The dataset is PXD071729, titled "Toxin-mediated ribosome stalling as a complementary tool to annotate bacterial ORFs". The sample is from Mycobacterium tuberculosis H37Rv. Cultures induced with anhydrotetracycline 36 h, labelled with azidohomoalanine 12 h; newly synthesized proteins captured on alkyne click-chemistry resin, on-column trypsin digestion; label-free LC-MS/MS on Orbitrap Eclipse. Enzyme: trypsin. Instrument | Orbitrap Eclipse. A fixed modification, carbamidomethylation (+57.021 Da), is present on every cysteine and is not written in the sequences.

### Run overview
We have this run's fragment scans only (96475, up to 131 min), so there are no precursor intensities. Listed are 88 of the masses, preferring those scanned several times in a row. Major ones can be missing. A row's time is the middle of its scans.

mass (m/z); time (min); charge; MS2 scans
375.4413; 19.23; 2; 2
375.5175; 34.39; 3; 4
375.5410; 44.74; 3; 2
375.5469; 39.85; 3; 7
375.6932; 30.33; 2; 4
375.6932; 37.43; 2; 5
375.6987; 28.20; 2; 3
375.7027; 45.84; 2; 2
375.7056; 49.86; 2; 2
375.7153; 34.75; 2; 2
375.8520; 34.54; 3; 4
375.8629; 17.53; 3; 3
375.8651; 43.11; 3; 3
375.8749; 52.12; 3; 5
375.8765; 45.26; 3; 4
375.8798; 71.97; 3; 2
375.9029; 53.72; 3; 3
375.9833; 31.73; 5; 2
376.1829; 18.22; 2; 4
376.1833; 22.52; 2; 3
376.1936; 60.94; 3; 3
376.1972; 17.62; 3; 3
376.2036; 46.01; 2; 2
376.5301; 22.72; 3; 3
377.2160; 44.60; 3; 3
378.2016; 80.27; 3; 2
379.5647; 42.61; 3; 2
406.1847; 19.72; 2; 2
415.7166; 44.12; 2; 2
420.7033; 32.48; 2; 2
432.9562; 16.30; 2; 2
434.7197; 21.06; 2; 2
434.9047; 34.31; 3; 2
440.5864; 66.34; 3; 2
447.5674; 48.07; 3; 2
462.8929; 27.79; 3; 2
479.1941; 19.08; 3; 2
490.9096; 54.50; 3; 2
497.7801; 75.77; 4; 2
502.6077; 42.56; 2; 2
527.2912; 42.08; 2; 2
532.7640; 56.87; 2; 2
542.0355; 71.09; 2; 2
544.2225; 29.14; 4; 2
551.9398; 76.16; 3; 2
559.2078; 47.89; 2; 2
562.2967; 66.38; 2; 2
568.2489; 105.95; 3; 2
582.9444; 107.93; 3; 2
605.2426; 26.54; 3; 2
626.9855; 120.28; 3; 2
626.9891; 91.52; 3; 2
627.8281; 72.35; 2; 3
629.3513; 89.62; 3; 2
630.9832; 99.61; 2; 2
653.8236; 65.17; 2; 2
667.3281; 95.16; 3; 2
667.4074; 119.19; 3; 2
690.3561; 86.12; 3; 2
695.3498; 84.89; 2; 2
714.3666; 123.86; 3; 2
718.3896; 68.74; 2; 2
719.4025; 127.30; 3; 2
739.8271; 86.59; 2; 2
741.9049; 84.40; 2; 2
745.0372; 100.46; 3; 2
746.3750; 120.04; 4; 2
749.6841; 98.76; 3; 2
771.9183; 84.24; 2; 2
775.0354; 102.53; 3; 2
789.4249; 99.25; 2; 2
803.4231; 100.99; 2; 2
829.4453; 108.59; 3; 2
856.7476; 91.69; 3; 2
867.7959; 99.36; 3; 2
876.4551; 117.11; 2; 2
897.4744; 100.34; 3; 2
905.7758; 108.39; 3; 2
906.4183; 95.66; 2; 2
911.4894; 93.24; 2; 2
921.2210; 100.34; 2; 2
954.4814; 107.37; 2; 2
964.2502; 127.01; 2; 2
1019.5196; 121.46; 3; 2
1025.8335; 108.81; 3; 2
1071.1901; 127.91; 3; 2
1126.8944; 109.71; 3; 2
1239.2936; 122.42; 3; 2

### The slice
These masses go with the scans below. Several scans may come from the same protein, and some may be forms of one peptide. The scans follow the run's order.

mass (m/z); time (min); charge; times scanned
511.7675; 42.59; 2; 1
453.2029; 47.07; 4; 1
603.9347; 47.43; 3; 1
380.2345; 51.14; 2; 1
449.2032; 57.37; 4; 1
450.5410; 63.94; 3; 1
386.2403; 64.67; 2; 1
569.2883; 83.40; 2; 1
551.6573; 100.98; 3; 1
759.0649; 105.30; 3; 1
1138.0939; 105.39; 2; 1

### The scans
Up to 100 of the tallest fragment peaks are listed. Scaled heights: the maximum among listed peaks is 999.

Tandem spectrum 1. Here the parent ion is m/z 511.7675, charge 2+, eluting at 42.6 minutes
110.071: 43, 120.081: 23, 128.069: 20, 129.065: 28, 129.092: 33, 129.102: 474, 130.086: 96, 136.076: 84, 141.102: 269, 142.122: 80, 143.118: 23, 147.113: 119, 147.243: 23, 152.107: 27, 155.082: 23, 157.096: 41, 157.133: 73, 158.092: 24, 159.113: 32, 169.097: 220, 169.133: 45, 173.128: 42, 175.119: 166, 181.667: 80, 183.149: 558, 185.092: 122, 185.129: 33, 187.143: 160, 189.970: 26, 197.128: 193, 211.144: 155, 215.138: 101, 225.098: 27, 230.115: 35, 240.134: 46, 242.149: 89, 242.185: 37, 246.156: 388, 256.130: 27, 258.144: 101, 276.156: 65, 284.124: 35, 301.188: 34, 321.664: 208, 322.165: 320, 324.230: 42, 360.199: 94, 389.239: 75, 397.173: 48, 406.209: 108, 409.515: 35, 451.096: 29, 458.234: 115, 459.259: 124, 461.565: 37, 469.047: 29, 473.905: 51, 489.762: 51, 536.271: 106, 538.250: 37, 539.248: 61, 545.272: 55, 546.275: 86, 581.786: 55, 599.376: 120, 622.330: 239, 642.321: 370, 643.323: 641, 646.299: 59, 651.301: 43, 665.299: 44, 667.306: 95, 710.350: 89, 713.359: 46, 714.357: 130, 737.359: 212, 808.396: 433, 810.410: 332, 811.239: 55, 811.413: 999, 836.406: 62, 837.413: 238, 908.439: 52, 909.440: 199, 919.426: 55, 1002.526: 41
Fragment annotation: 175.12 is y1; 360.20 is y3; 622.33 is y5; 737.36 is y6; 808.40 is y7; 909.44 is y8; 215.14 is b2; 158.09 is y1-NH3; 197.13 is b2-H2O; 187.14 is a2; 136.08 is imm(Y)
Top candidate: LTADYVANR
Certainty: near certain
Source protein: Acyl-CoA dehydrogenase FadE28 (fadE28, P71857)
Likely also present: PIPAPSPDAR (2+), giving 211.14 is b2; 246.16 is y2; 458.23 is y4; 642.32 is y6; 713.36 is y7; 810.41 is y8

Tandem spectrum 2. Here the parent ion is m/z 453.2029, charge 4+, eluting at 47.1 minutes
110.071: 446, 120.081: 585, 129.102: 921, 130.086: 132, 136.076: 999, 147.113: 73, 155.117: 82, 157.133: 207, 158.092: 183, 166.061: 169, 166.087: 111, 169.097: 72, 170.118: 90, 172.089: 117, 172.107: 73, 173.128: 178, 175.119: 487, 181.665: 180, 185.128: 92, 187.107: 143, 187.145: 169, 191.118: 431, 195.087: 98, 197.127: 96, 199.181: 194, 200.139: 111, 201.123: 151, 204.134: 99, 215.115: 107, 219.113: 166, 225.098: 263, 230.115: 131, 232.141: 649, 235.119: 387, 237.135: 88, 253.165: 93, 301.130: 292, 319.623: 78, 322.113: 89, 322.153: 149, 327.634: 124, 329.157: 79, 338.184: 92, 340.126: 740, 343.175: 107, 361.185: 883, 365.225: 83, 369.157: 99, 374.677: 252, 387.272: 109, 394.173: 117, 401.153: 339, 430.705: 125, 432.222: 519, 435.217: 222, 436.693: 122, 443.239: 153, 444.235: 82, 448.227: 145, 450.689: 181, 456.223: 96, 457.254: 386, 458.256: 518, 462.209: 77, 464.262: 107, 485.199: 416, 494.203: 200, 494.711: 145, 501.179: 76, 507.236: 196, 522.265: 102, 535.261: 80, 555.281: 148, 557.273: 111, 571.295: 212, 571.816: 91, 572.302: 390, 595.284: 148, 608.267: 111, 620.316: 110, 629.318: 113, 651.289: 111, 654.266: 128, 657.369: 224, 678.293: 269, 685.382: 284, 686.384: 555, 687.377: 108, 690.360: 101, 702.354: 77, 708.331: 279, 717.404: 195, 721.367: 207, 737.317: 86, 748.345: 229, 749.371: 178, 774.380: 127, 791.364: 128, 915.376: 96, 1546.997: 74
Fragment annotation: 175.12 is y1; 232.14 is y2; 361.19 is y3; 432.22 is y4; 595.28 is y5; 301.13 is b2; 654.27 is b5; 327.63 is b5^2; 401.15 is b6^2; 450.69 is b7^2; 494.20 is b8^2; 608.27 is b10^2; 158.09 is y1-NH3; 215.12 is y2-NH3; 343.18 is y3-H2O; 172.09 is y3-H2O^2; 485.20 is b8-H2O^2; 501.18 is int TDHM(+15.99); 110.07 is imm(H); 136.08 is imm(Y)
Top candidate: YHTDHM(+15.99)VSIDYAEGR
Certainty: near certain
Source protein: Branched-chain-amino-acid aminotransferase (ilvE, P9WQ75)

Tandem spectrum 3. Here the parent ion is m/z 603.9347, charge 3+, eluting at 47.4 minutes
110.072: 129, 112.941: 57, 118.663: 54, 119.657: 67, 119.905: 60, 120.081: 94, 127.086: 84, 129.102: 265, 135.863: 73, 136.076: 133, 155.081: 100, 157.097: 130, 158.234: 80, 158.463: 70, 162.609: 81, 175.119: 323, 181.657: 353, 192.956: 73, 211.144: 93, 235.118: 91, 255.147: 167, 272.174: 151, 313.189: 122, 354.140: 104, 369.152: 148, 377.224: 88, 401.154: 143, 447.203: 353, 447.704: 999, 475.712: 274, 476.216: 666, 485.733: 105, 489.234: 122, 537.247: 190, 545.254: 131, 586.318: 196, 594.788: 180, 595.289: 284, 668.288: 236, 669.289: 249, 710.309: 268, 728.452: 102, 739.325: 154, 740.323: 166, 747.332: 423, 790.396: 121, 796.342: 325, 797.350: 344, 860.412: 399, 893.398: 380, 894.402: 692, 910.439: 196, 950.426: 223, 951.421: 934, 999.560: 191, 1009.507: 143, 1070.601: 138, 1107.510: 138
Same neutral mass as scan 2, at another charge and at about the same time. The peaks in common include that scan's b6^2, y1 and y5.
Fragment annotation: 175.12 is y1; 595.29 is y5; 710.31 is y6; 910.44 is y8; 1009.51 is y9; 401.15 is b6^2; 893.40 is y8-NH3; 447.20 is y8-NH3^2; 110.07 is imm(H); 136.08 is imm(Y)
Top candidate: YHTDHM(+15.99)VSIDYAEGR
Certainty: very likely
Source protein: Branched-chain-amino-acid aminotransferase (ilvE, P9WQ75)
Likely also present: VGVGPGAMCTTR (2+), giving 157.10 is b2; 313.19 is b4; 537.25 is y4; 668.29 is y5; 739.33 is y6; 950.43 is y9

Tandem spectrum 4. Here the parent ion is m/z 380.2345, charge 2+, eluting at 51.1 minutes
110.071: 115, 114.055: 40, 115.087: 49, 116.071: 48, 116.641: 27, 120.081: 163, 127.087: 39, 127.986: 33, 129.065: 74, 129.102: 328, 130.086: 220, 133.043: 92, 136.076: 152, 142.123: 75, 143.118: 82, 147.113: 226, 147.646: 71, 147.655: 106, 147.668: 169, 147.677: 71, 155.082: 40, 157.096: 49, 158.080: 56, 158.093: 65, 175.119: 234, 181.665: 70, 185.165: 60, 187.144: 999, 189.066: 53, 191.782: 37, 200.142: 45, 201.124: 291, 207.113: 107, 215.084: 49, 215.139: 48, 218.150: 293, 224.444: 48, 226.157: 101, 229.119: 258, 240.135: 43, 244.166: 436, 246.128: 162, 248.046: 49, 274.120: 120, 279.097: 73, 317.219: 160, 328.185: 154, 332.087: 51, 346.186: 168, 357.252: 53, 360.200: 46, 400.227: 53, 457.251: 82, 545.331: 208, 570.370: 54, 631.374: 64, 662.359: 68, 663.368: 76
Fragment annotation: 147.11 is y1; 218.15 is y2; 317.22 is y3; 545.33 is y5; 215.14 is b2; 129.10 is y1-H2O; 130.09 is y1-NH3; 200.14 is y2-H2O; 201.12 is y2-NH3; 187.14 is a2; 328.19 is int DLV
Top candidate: TIDLVAK
Certainty: long shot
Source protein: Acyl-CoA dehydrogenase FadE28 (fadE28, P71857), if the peptide is right

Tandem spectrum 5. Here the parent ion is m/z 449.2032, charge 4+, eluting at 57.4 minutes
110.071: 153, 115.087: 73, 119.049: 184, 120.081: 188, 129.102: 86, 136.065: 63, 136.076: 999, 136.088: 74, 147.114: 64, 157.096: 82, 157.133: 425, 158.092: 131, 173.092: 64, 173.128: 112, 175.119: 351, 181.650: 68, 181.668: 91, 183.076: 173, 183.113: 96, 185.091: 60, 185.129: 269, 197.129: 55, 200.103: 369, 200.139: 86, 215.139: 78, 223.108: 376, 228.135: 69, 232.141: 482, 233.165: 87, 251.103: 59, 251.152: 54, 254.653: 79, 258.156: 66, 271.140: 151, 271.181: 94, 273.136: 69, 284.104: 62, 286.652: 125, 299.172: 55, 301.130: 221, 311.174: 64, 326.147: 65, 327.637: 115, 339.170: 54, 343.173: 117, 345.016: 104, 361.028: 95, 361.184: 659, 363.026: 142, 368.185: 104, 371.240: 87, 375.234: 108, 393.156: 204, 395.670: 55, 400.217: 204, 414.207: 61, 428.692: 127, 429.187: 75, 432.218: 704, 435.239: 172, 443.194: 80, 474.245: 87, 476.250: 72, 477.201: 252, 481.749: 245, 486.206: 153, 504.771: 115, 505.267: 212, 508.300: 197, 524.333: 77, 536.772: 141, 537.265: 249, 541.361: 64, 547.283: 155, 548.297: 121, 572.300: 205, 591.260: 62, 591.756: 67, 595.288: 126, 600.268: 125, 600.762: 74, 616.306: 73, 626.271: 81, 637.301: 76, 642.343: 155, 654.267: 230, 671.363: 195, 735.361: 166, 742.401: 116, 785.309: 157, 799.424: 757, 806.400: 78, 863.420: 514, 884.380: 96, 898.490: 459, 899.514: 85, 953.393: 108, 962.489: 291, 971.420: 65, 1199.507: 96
Compared with scan 3, this peptide measures about 16.00 Da lighter. The peaks in common include that scan's y1 and y5. Shifted by that mass, divided by the ion's charge: that scan's b6^2 to 393.16.
Fragment annotation: 175.12 is y1; 232.14 is y2; 361.18 is y3; 432.22 is y4; 595.29 is y5; 301.13 is b2; 654.27 is b5; 327.64 is b5^2; 785.31 is b6; 393.16 is b6^2; 884.38 is b7; 971.42 is b8; 486.21 is b8^2; 1199.51 is b10; 600.27 is b10^2; 158.09 is y1-NH3; 343.17 is y3-H2O; 414.21 is y4-H2O; 953.39 is b8-H2O; 477.20 is b8-H2O^2; 591.26 is b10-H2O^2; 273.14 is a2; 626.27 is a5; 110.07 is imm(H); 136.08 is imm(Y); 591.76 is b10-H2O^2 iso1
Top candidate: YHTDHMVSIDYAEGR
Certainty: near certain
Source protein: Branched-chain-amino-acid aminotransferase (ilvE, P9WQ75)

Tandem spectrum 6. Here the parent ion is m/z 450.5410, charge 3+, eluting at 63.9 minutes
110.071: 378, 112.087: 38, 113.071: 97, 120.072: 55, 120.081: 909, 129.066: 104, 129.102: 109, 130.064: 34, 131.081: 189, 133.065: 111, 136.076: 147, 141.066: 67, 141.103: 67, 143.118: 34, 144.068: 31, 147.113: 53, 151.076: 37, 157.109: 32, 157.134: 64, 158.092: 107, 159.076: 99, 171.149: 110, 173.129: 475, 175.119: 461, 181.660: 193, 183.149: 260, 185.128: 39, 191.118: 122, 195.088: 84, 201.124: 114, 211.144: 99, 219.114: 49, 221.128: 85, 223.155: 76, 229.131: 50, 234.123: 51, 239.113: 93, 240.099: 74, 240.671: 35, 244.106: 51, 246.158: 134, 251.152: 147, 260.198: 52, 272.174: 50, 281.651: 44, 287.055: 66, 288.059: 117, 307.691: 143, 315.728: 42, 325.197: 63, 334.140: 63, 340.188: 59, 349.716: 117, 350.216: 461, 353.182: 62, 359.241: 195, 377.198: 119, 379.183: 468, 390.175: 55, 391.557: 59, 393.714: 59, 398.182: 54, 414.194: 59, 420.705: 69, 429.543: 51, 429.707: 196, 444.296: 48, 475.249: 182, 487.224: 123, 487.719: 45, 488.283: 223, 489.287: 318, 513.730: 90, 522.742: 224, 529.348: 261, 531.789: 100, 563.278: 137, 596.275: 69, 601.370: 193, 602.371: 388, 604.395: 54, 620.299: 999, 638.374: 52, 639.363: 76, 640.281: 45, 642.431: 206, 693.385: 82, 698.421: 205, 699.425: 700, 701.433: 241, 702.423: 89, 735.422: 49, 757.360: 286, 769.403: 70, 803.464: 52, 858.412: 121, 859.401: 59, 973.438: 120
Fragment annotation: 175.12 is y1; 246.16 is y2; 377.20 is y3; 563.28 is y4; 620.30 is y5; 757.36 is y6; 379.18 is y6^2; 858.41 is y7; 429.71 is y7^2; 973.44 is y8; 487.22 is y8^2; 522.74 is y9^2; 596.28 is y10^2; 159.08 is b2; 157.11 is y1-H2O; 158.09 is y1-NH3; 229.13 is y2-NH3; 420.71 is y7-H2O^2; 513.73 is y9-H2O^2; 141.07 is b2-H2O; 131.08 is a2; 334.14 is int FAD; 110.07 is imm(H); 112.09 is imm(R-NH3); 120.08 is imm(F)
Top candidate: GTFADTHGWMAR
Certainty: near certain
Source protein: Branched-chain-amino-acid aminotransferase (ilvE, P9WQ75)
Likely also present: TVPLELAR (2+), giving 201.12 is b2; 359.24 is y3; 488.28 is y4; 601.37 is y5; 698.42 is y6

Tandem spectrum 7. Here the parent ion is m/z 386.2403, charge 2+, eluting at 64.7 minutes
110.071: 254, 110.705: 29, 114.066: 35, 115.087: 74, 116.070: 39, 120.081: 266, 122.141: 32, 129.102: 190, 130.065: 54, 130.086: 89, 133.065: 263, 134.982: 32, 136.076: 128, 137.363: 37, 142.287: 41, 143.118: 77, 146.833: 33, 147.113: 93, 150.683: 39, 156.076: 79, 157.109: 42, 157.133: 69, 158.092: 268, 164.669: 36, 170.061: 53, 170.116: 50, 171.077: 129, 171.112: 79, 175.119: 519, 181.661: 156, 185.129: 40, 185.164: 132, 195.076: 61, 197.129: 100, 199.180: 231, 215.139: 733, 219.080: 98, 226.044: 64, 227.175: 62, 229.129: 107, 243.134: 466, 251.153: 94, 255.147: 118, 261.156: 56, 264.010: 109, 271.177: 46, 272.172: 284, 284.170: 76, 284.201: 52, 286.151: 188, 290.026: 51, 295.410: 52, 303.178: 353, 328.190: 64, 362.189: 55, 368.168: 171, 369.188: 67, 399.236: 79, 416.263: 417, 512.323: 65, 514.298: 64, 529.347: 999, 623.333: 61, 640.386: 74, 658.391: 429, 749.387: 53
Fragment annotation: 175.12 is y1; 303.18 is y3; 416.26 is y4; 529.35 is y5; 658.39 is y6; 243.13 is b2; 157.11 is y1-H2O; 158.09 is y1-NH3; 229.13 is y2-NH3; 286.15 is y3-NH3; 399.24 is y4-NH3; 512.32 is y5-NH3; 640.39 is y6-H2O; 215.14 is a2; 143.12 is int LG-CO; 171.11 is int LG; 199.18 is int LL-CO; 227.18 is int LL
Top candidate: LELLGAR
Certainty: near certain
Source protein: Acyl-CoA dehydrogenase FadE28 (fadE28, P71857)

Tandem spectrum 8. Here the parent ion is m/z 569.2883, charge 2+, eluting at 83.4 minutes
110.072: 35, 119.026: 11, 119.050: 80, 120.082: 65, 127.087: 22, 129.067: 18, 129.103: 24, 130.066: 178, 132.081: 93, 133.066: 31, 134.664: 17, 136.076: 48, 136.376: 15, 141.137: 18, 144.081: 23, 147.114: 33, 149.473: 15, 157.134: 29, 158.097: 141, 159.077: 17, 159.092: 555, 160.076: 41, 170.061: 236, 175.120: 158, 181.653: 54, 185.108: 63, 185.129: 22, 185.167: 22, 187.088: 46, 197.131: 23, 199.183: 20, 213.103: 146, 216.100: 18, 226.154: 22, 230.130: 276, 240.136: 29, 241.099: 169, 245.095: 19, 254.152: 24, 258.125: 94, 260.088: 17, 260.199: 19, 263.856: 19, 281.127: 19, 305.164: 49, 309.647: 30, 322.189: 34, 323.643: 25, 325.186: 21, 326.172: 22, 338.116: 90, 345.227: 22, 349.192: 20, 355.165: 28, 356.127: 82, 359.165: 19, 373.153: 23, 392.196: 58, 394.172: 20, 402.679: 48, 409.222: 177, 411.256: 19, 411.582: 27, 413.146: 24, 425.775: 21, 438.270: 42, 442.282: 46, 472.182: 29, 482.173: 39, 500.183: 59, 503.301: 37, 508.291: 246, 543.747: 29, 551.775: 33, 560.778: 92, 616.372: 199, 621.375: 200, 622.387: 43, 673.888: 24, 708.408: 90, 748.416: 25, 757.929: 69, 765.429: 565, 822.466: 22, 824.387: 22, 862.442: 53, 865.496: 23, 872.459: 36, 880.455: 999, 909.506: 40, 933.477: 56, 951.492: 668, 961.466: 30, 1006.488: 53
Fragment annotation: 175.12 is y1; 322.19 is y2; 409.22 is y3; 508.29 is y4; 621.38 is y5; 708.41 is y6; 765.43 is y7; 880.46 is y8; 951.49 is y9; 258.13 is b2; 373.15 is b3; 305.16 is y2-NH3; 392.20 is y3-NH3; 862.44 is y8-H2O; 933.48 is y9-H2O; 230.13 is a2; 560.78 is p-NH3^2; 260.09 is int DGS; 120.08 is imm(F); 159.09 is imm(W)
Top candidate: WADGSIVSFR
Certainty: near certain
Source protein: Branched-chain-amino-acid aminotransferase (ilvE, P9WQ75)

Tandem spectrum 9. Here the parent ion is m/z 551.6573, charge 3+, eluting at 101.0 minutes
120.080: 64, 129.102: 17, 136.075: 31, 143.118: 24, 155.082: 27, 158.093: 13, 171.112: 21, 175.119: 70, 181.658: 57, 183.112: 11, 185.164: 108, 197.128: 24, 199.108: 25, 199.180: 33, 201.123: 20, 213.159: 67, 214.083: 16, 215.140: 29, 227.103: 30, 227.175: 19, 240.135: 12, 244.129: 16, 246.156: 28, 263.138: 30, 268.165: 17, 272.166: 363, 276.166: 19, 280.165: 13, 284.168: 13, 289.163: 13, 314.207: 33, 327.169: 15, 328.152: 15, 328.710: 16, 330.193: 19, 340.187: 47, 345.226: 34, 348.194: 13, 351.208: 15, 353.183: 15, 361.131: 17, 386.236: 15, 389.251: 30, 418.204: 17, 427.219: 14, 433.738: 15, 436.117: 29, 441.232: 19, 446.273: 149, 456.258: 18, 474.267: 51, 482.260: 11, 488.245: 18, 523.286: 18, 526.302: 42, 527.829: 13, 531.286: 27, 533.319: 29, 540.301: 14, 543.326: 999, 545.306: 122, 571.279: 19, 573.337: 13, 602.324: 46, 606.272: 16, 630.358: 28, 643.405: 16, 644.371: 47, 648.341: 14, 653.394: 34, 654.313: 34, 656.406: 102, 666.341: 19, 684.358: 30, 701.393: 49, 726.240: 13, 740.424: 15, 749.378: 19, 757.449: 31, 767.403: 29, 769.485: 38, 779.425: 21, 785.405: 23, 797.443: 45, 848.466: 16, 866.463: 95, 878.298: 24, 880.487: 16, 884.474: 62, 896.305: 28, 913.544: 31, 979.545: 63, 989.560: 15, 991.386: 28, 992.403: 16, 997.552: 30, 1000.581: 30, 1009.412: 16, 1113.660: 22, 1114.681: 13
Fragment annotation: 175.12 is y1; 276.17 is y2; 389.25 is y3; 446.27 is y4; 543.33 is y5; 272.17 is y5^2; 656.41 is y6; 328.71 is y6^2; 769.49 is y7; 913.54 is y9; 1000.58 is y10; 1113.66 is y11; 213.16 is b2; 314.21 is b3; 540.30 is b5; 653.39 is b6; 740.42 is b7; 797.44 is b8; 884.47 is b9; 997.55 is b10; 158.09 is y1-NH3; 526.30 is y5-NH3; 779.43 is b8-H2O; 866.46 is b9-H2O; 979.55 is b10-H2O; 185.16 is a2; 143.12 is int GI-CO; 155.08 is int PG; 171.11 is int GI; 183.11 is int VT-H2O; 197.13 is int IT-H2O; 199.11 is int TP; 199.18 is int LL-CO; 201.12 is int VT; 215.14 is int IT; 227.10 is int PE; 227.18 is int LL; 268.17 is int LPG; 328.15 is int TPE; 340.19 is int PEL; 427.22 is int VTPE; 441.23 is int TPEL
Top candidate: LVTPELSGSLLPGITR
Certainty: near certain
Source protein: Branched-chain-amino-acid aminotransferase (ilvE, P9WQ75)
Likely also present: DSCEAYLLVALENR (3+), giving 289.16 is y2; 418.20 is y3; 531.29 is y4; 602.32 is y5; 701.39 is y6; 726.24 is b6

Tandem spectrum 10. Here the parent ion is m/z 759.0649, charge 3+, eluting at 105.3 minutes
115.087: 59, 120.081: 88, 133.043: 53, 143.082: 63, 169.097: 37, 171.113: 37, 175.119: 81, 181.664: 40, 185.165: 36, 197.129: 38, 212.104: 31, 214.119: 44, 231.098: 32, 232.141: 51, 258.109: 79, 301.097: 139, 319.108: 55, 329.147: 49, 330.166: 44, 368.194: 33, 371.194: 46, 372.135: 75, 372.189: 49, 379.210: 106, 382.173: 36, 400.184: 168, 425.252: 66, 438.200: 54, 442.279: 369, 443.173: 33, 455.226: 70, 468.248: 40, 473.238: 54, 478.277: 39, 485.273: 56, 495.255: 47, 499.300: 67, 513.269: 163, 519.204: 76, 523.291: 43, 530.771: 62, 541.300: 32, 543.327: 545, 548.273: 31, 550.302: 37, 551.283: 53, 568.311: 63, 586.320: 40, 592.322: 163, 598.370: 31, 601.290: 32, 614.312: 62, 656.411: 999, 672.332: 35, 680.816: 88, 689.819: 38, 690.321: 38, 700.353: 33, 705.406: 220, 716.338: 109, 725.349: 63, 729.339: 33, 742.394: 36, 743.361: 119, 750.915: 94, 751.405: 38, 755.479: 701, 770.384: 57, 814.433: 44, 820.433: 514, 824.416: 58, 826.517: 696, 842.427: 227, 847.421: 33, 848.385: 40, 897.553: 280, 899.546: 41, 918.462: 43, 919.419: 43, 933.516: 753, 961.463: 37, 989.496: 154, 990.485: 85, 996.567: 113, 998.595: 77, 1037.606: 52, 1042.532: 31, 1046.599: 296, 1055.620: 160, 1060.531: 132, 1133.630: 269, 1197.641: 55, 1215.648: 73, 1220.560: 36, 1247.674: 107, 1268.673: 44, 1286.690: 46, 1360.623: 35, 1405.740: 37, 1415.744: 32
Fragment annotation: 175.12 is y1; 442.28 is y4; 543.33 is y5; 656.41 is y6; 755.48 is y7; 826.52 is y8; 897.55 is y9; 998.60 is y10; 1055.62 is y11; 1215.65 is y12; 1286.69 is y13; 143.08 is b2; 214.12 is b3; 400.18 is b5; 513.27 is b6; 614.31 is b7; 743.36 is b8; 842.43 is b9; 989.50 is b10; 1060.53 is b11; 1220.56 is b12; 425.25 is y4-NH3; 1037.61 is y11-H2O; 1197.64 is y12-H2O; 1268.67 is y13-H2O; 1415.74 is y14-H2O; 382.17 is b5-H2O; 495.26 is b6-H2O; 725.35 is b8-H2O; 824.42 is b9-H2O; 1360.62 is b14-H2O; 115.09 is a2; 372.19 is a5; 485.27 is a6; 197.13 is int PV; 231.10 is int TE; 258.11 is int AGE; 301.10 is int CGT-H2O; 319.11 is int CGT; 329.15 is int AAGE; 330.17 is int TEV; 371.19 is int AGEI; 120.08 is imm(F); 133.04 is imm(C(cam))
Top candidate: AAAGEITEVFACGTAAVITPVAR
Certainty: near certain
Source protein: Branched-chain-amino-acid aminotransferase (ilvE, P9WQ75)
Likely also present: LGTNSLLDINVFGR (2+), giving 171.11 is b2; 232.14 is y2; 379.21 is y3; 473.24 is b5; 478.28 is y4; 586.32 is b6; 592.32 is y5; 705.41 is y6; 814.43 is b8; 820.43 is y7; 933.52 is y8; 1046.60 is y9; 1133.63 is y10; 1247.67 is y11; 1405.74 is y13

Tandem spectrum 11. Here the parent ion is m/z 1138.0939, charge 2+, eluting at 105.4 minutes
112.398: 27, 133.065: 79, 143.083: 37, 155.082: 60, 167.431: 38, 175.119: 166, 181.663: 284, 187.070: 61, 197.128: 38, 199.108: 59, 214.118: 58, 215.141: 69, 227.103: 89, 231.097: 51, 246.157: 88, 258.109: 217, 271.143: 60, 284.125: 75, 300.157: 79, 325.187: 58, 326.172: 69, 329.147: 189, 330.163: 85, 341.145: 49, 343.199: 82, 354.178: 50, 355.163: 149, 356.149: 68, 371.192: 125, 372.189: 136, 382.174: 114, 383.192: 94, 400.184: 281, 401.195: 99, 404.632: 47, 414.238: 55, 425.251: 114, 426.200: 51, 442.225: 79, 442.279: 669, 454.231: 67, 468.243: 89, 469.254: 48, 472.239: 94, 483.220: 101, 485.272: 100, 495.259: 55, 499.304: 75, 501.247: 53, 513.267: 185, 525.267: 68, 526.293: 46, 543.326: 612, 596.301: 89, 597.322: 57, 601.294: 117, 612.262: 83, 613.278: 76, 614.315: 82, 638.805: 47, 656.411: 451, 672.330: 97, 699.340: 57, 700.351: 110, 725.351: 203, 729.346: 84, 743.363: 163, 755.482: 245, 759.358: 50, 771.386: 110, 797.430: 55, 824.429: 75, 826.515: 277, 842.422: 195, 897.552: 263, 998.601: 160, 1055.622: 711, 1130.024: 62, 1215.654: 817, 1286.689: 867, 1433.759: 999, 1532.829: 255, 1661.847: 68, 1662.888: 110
The same neutral mass as scan 10, in a different charge state and at about the same time. Shared peaks include that scan's y6, y7, y8, y9, y10, y11, y12 and y13.
Fragment annotation: 175.12 is y1; 246.16 is y2; 442.28 is y4; 543.33 is y5; 656.41 is y6; 755.48 is y7; 826.52 is y8; 897.55 is y9; 998.60 is y10; 1055.62 is y11; 1215.65 is y12; 1286.69 is y13; 1433.76 is y14; 1532.83 is y15; 143.08 is b2; 214.12 is b3; 271.14 is b4; 400.18 is b5; 513.27 is b6; 614.32 is b7; 743.36 is b8; 842.42 is b9; 425.25 is y4-NH3; 382.17 is b5-H2O; 495.26 is b6-H2O; 596.30 is b7-H2O; 725.35 is b8-H2O; 372.19 is a5; 485.27 is a6; 187.07 is int GE; 197.13 is int PV; 199.11 is int TP; 215.14 is int IT; 231.10 is int TE; 258.11 is int AGE; 300.16 is int GEI; 329.15 is int AAGE; 343.20 is int TAAV; 371.19 is int AGEI
Top candidate: AAAGEITEVFACGTAAVITPVAR
Certainty: near certain
Source protein: Branched-chain-amino-acid aminotransferase (ilvE, P9WQ75)

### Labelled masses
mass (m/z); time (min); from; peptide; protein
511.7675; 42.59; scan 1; LTADYVANR; fadE28
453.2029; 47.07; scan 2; YHTDHM(+15.99)VSIDYAEGR; ilvE
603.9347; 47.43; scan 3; YHTDHM(+15.99)VSIDYAEGR; ilvE
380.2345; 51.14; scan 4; TIDLVAK (only a guess); fadE28, if the peptide is right
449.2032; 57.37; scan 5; YHTDHMVSIDYAEGR; ilvE
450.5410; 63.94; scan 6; GTFADTHGWMAR; ilvE
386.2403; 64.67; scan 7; LELLGAR; fadE28
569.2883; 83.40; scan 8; WADGSIVSFR; ilvE
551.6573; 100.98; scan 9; LVTPELSGSLLPGITR; ilvE
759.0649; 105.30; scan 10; AAAGEITEVFACGTAAVITPVAR; ilvE
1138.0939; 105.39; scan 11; AAAGEITEVFACGTAAVITPVAR; ilvE

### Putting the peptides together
- Scans 1 and 7: 2 peptides of Acyl-CoA dehydrogenase FadE28 (fadE28, P71857). These scans cover residues 219-227 and 329-335 of its 339 residues. Scan 4 may belong here too.
- Scans 2, 3, 5, 6, 8, 9, 10 and 11: 5 peptides of Branched-chain-amino-acid aminotransferase (ilvE, P9WQ75). These scans cover residues 34-48, 85-94, 258-273, 301-323 and 355-366 of its 368 residues.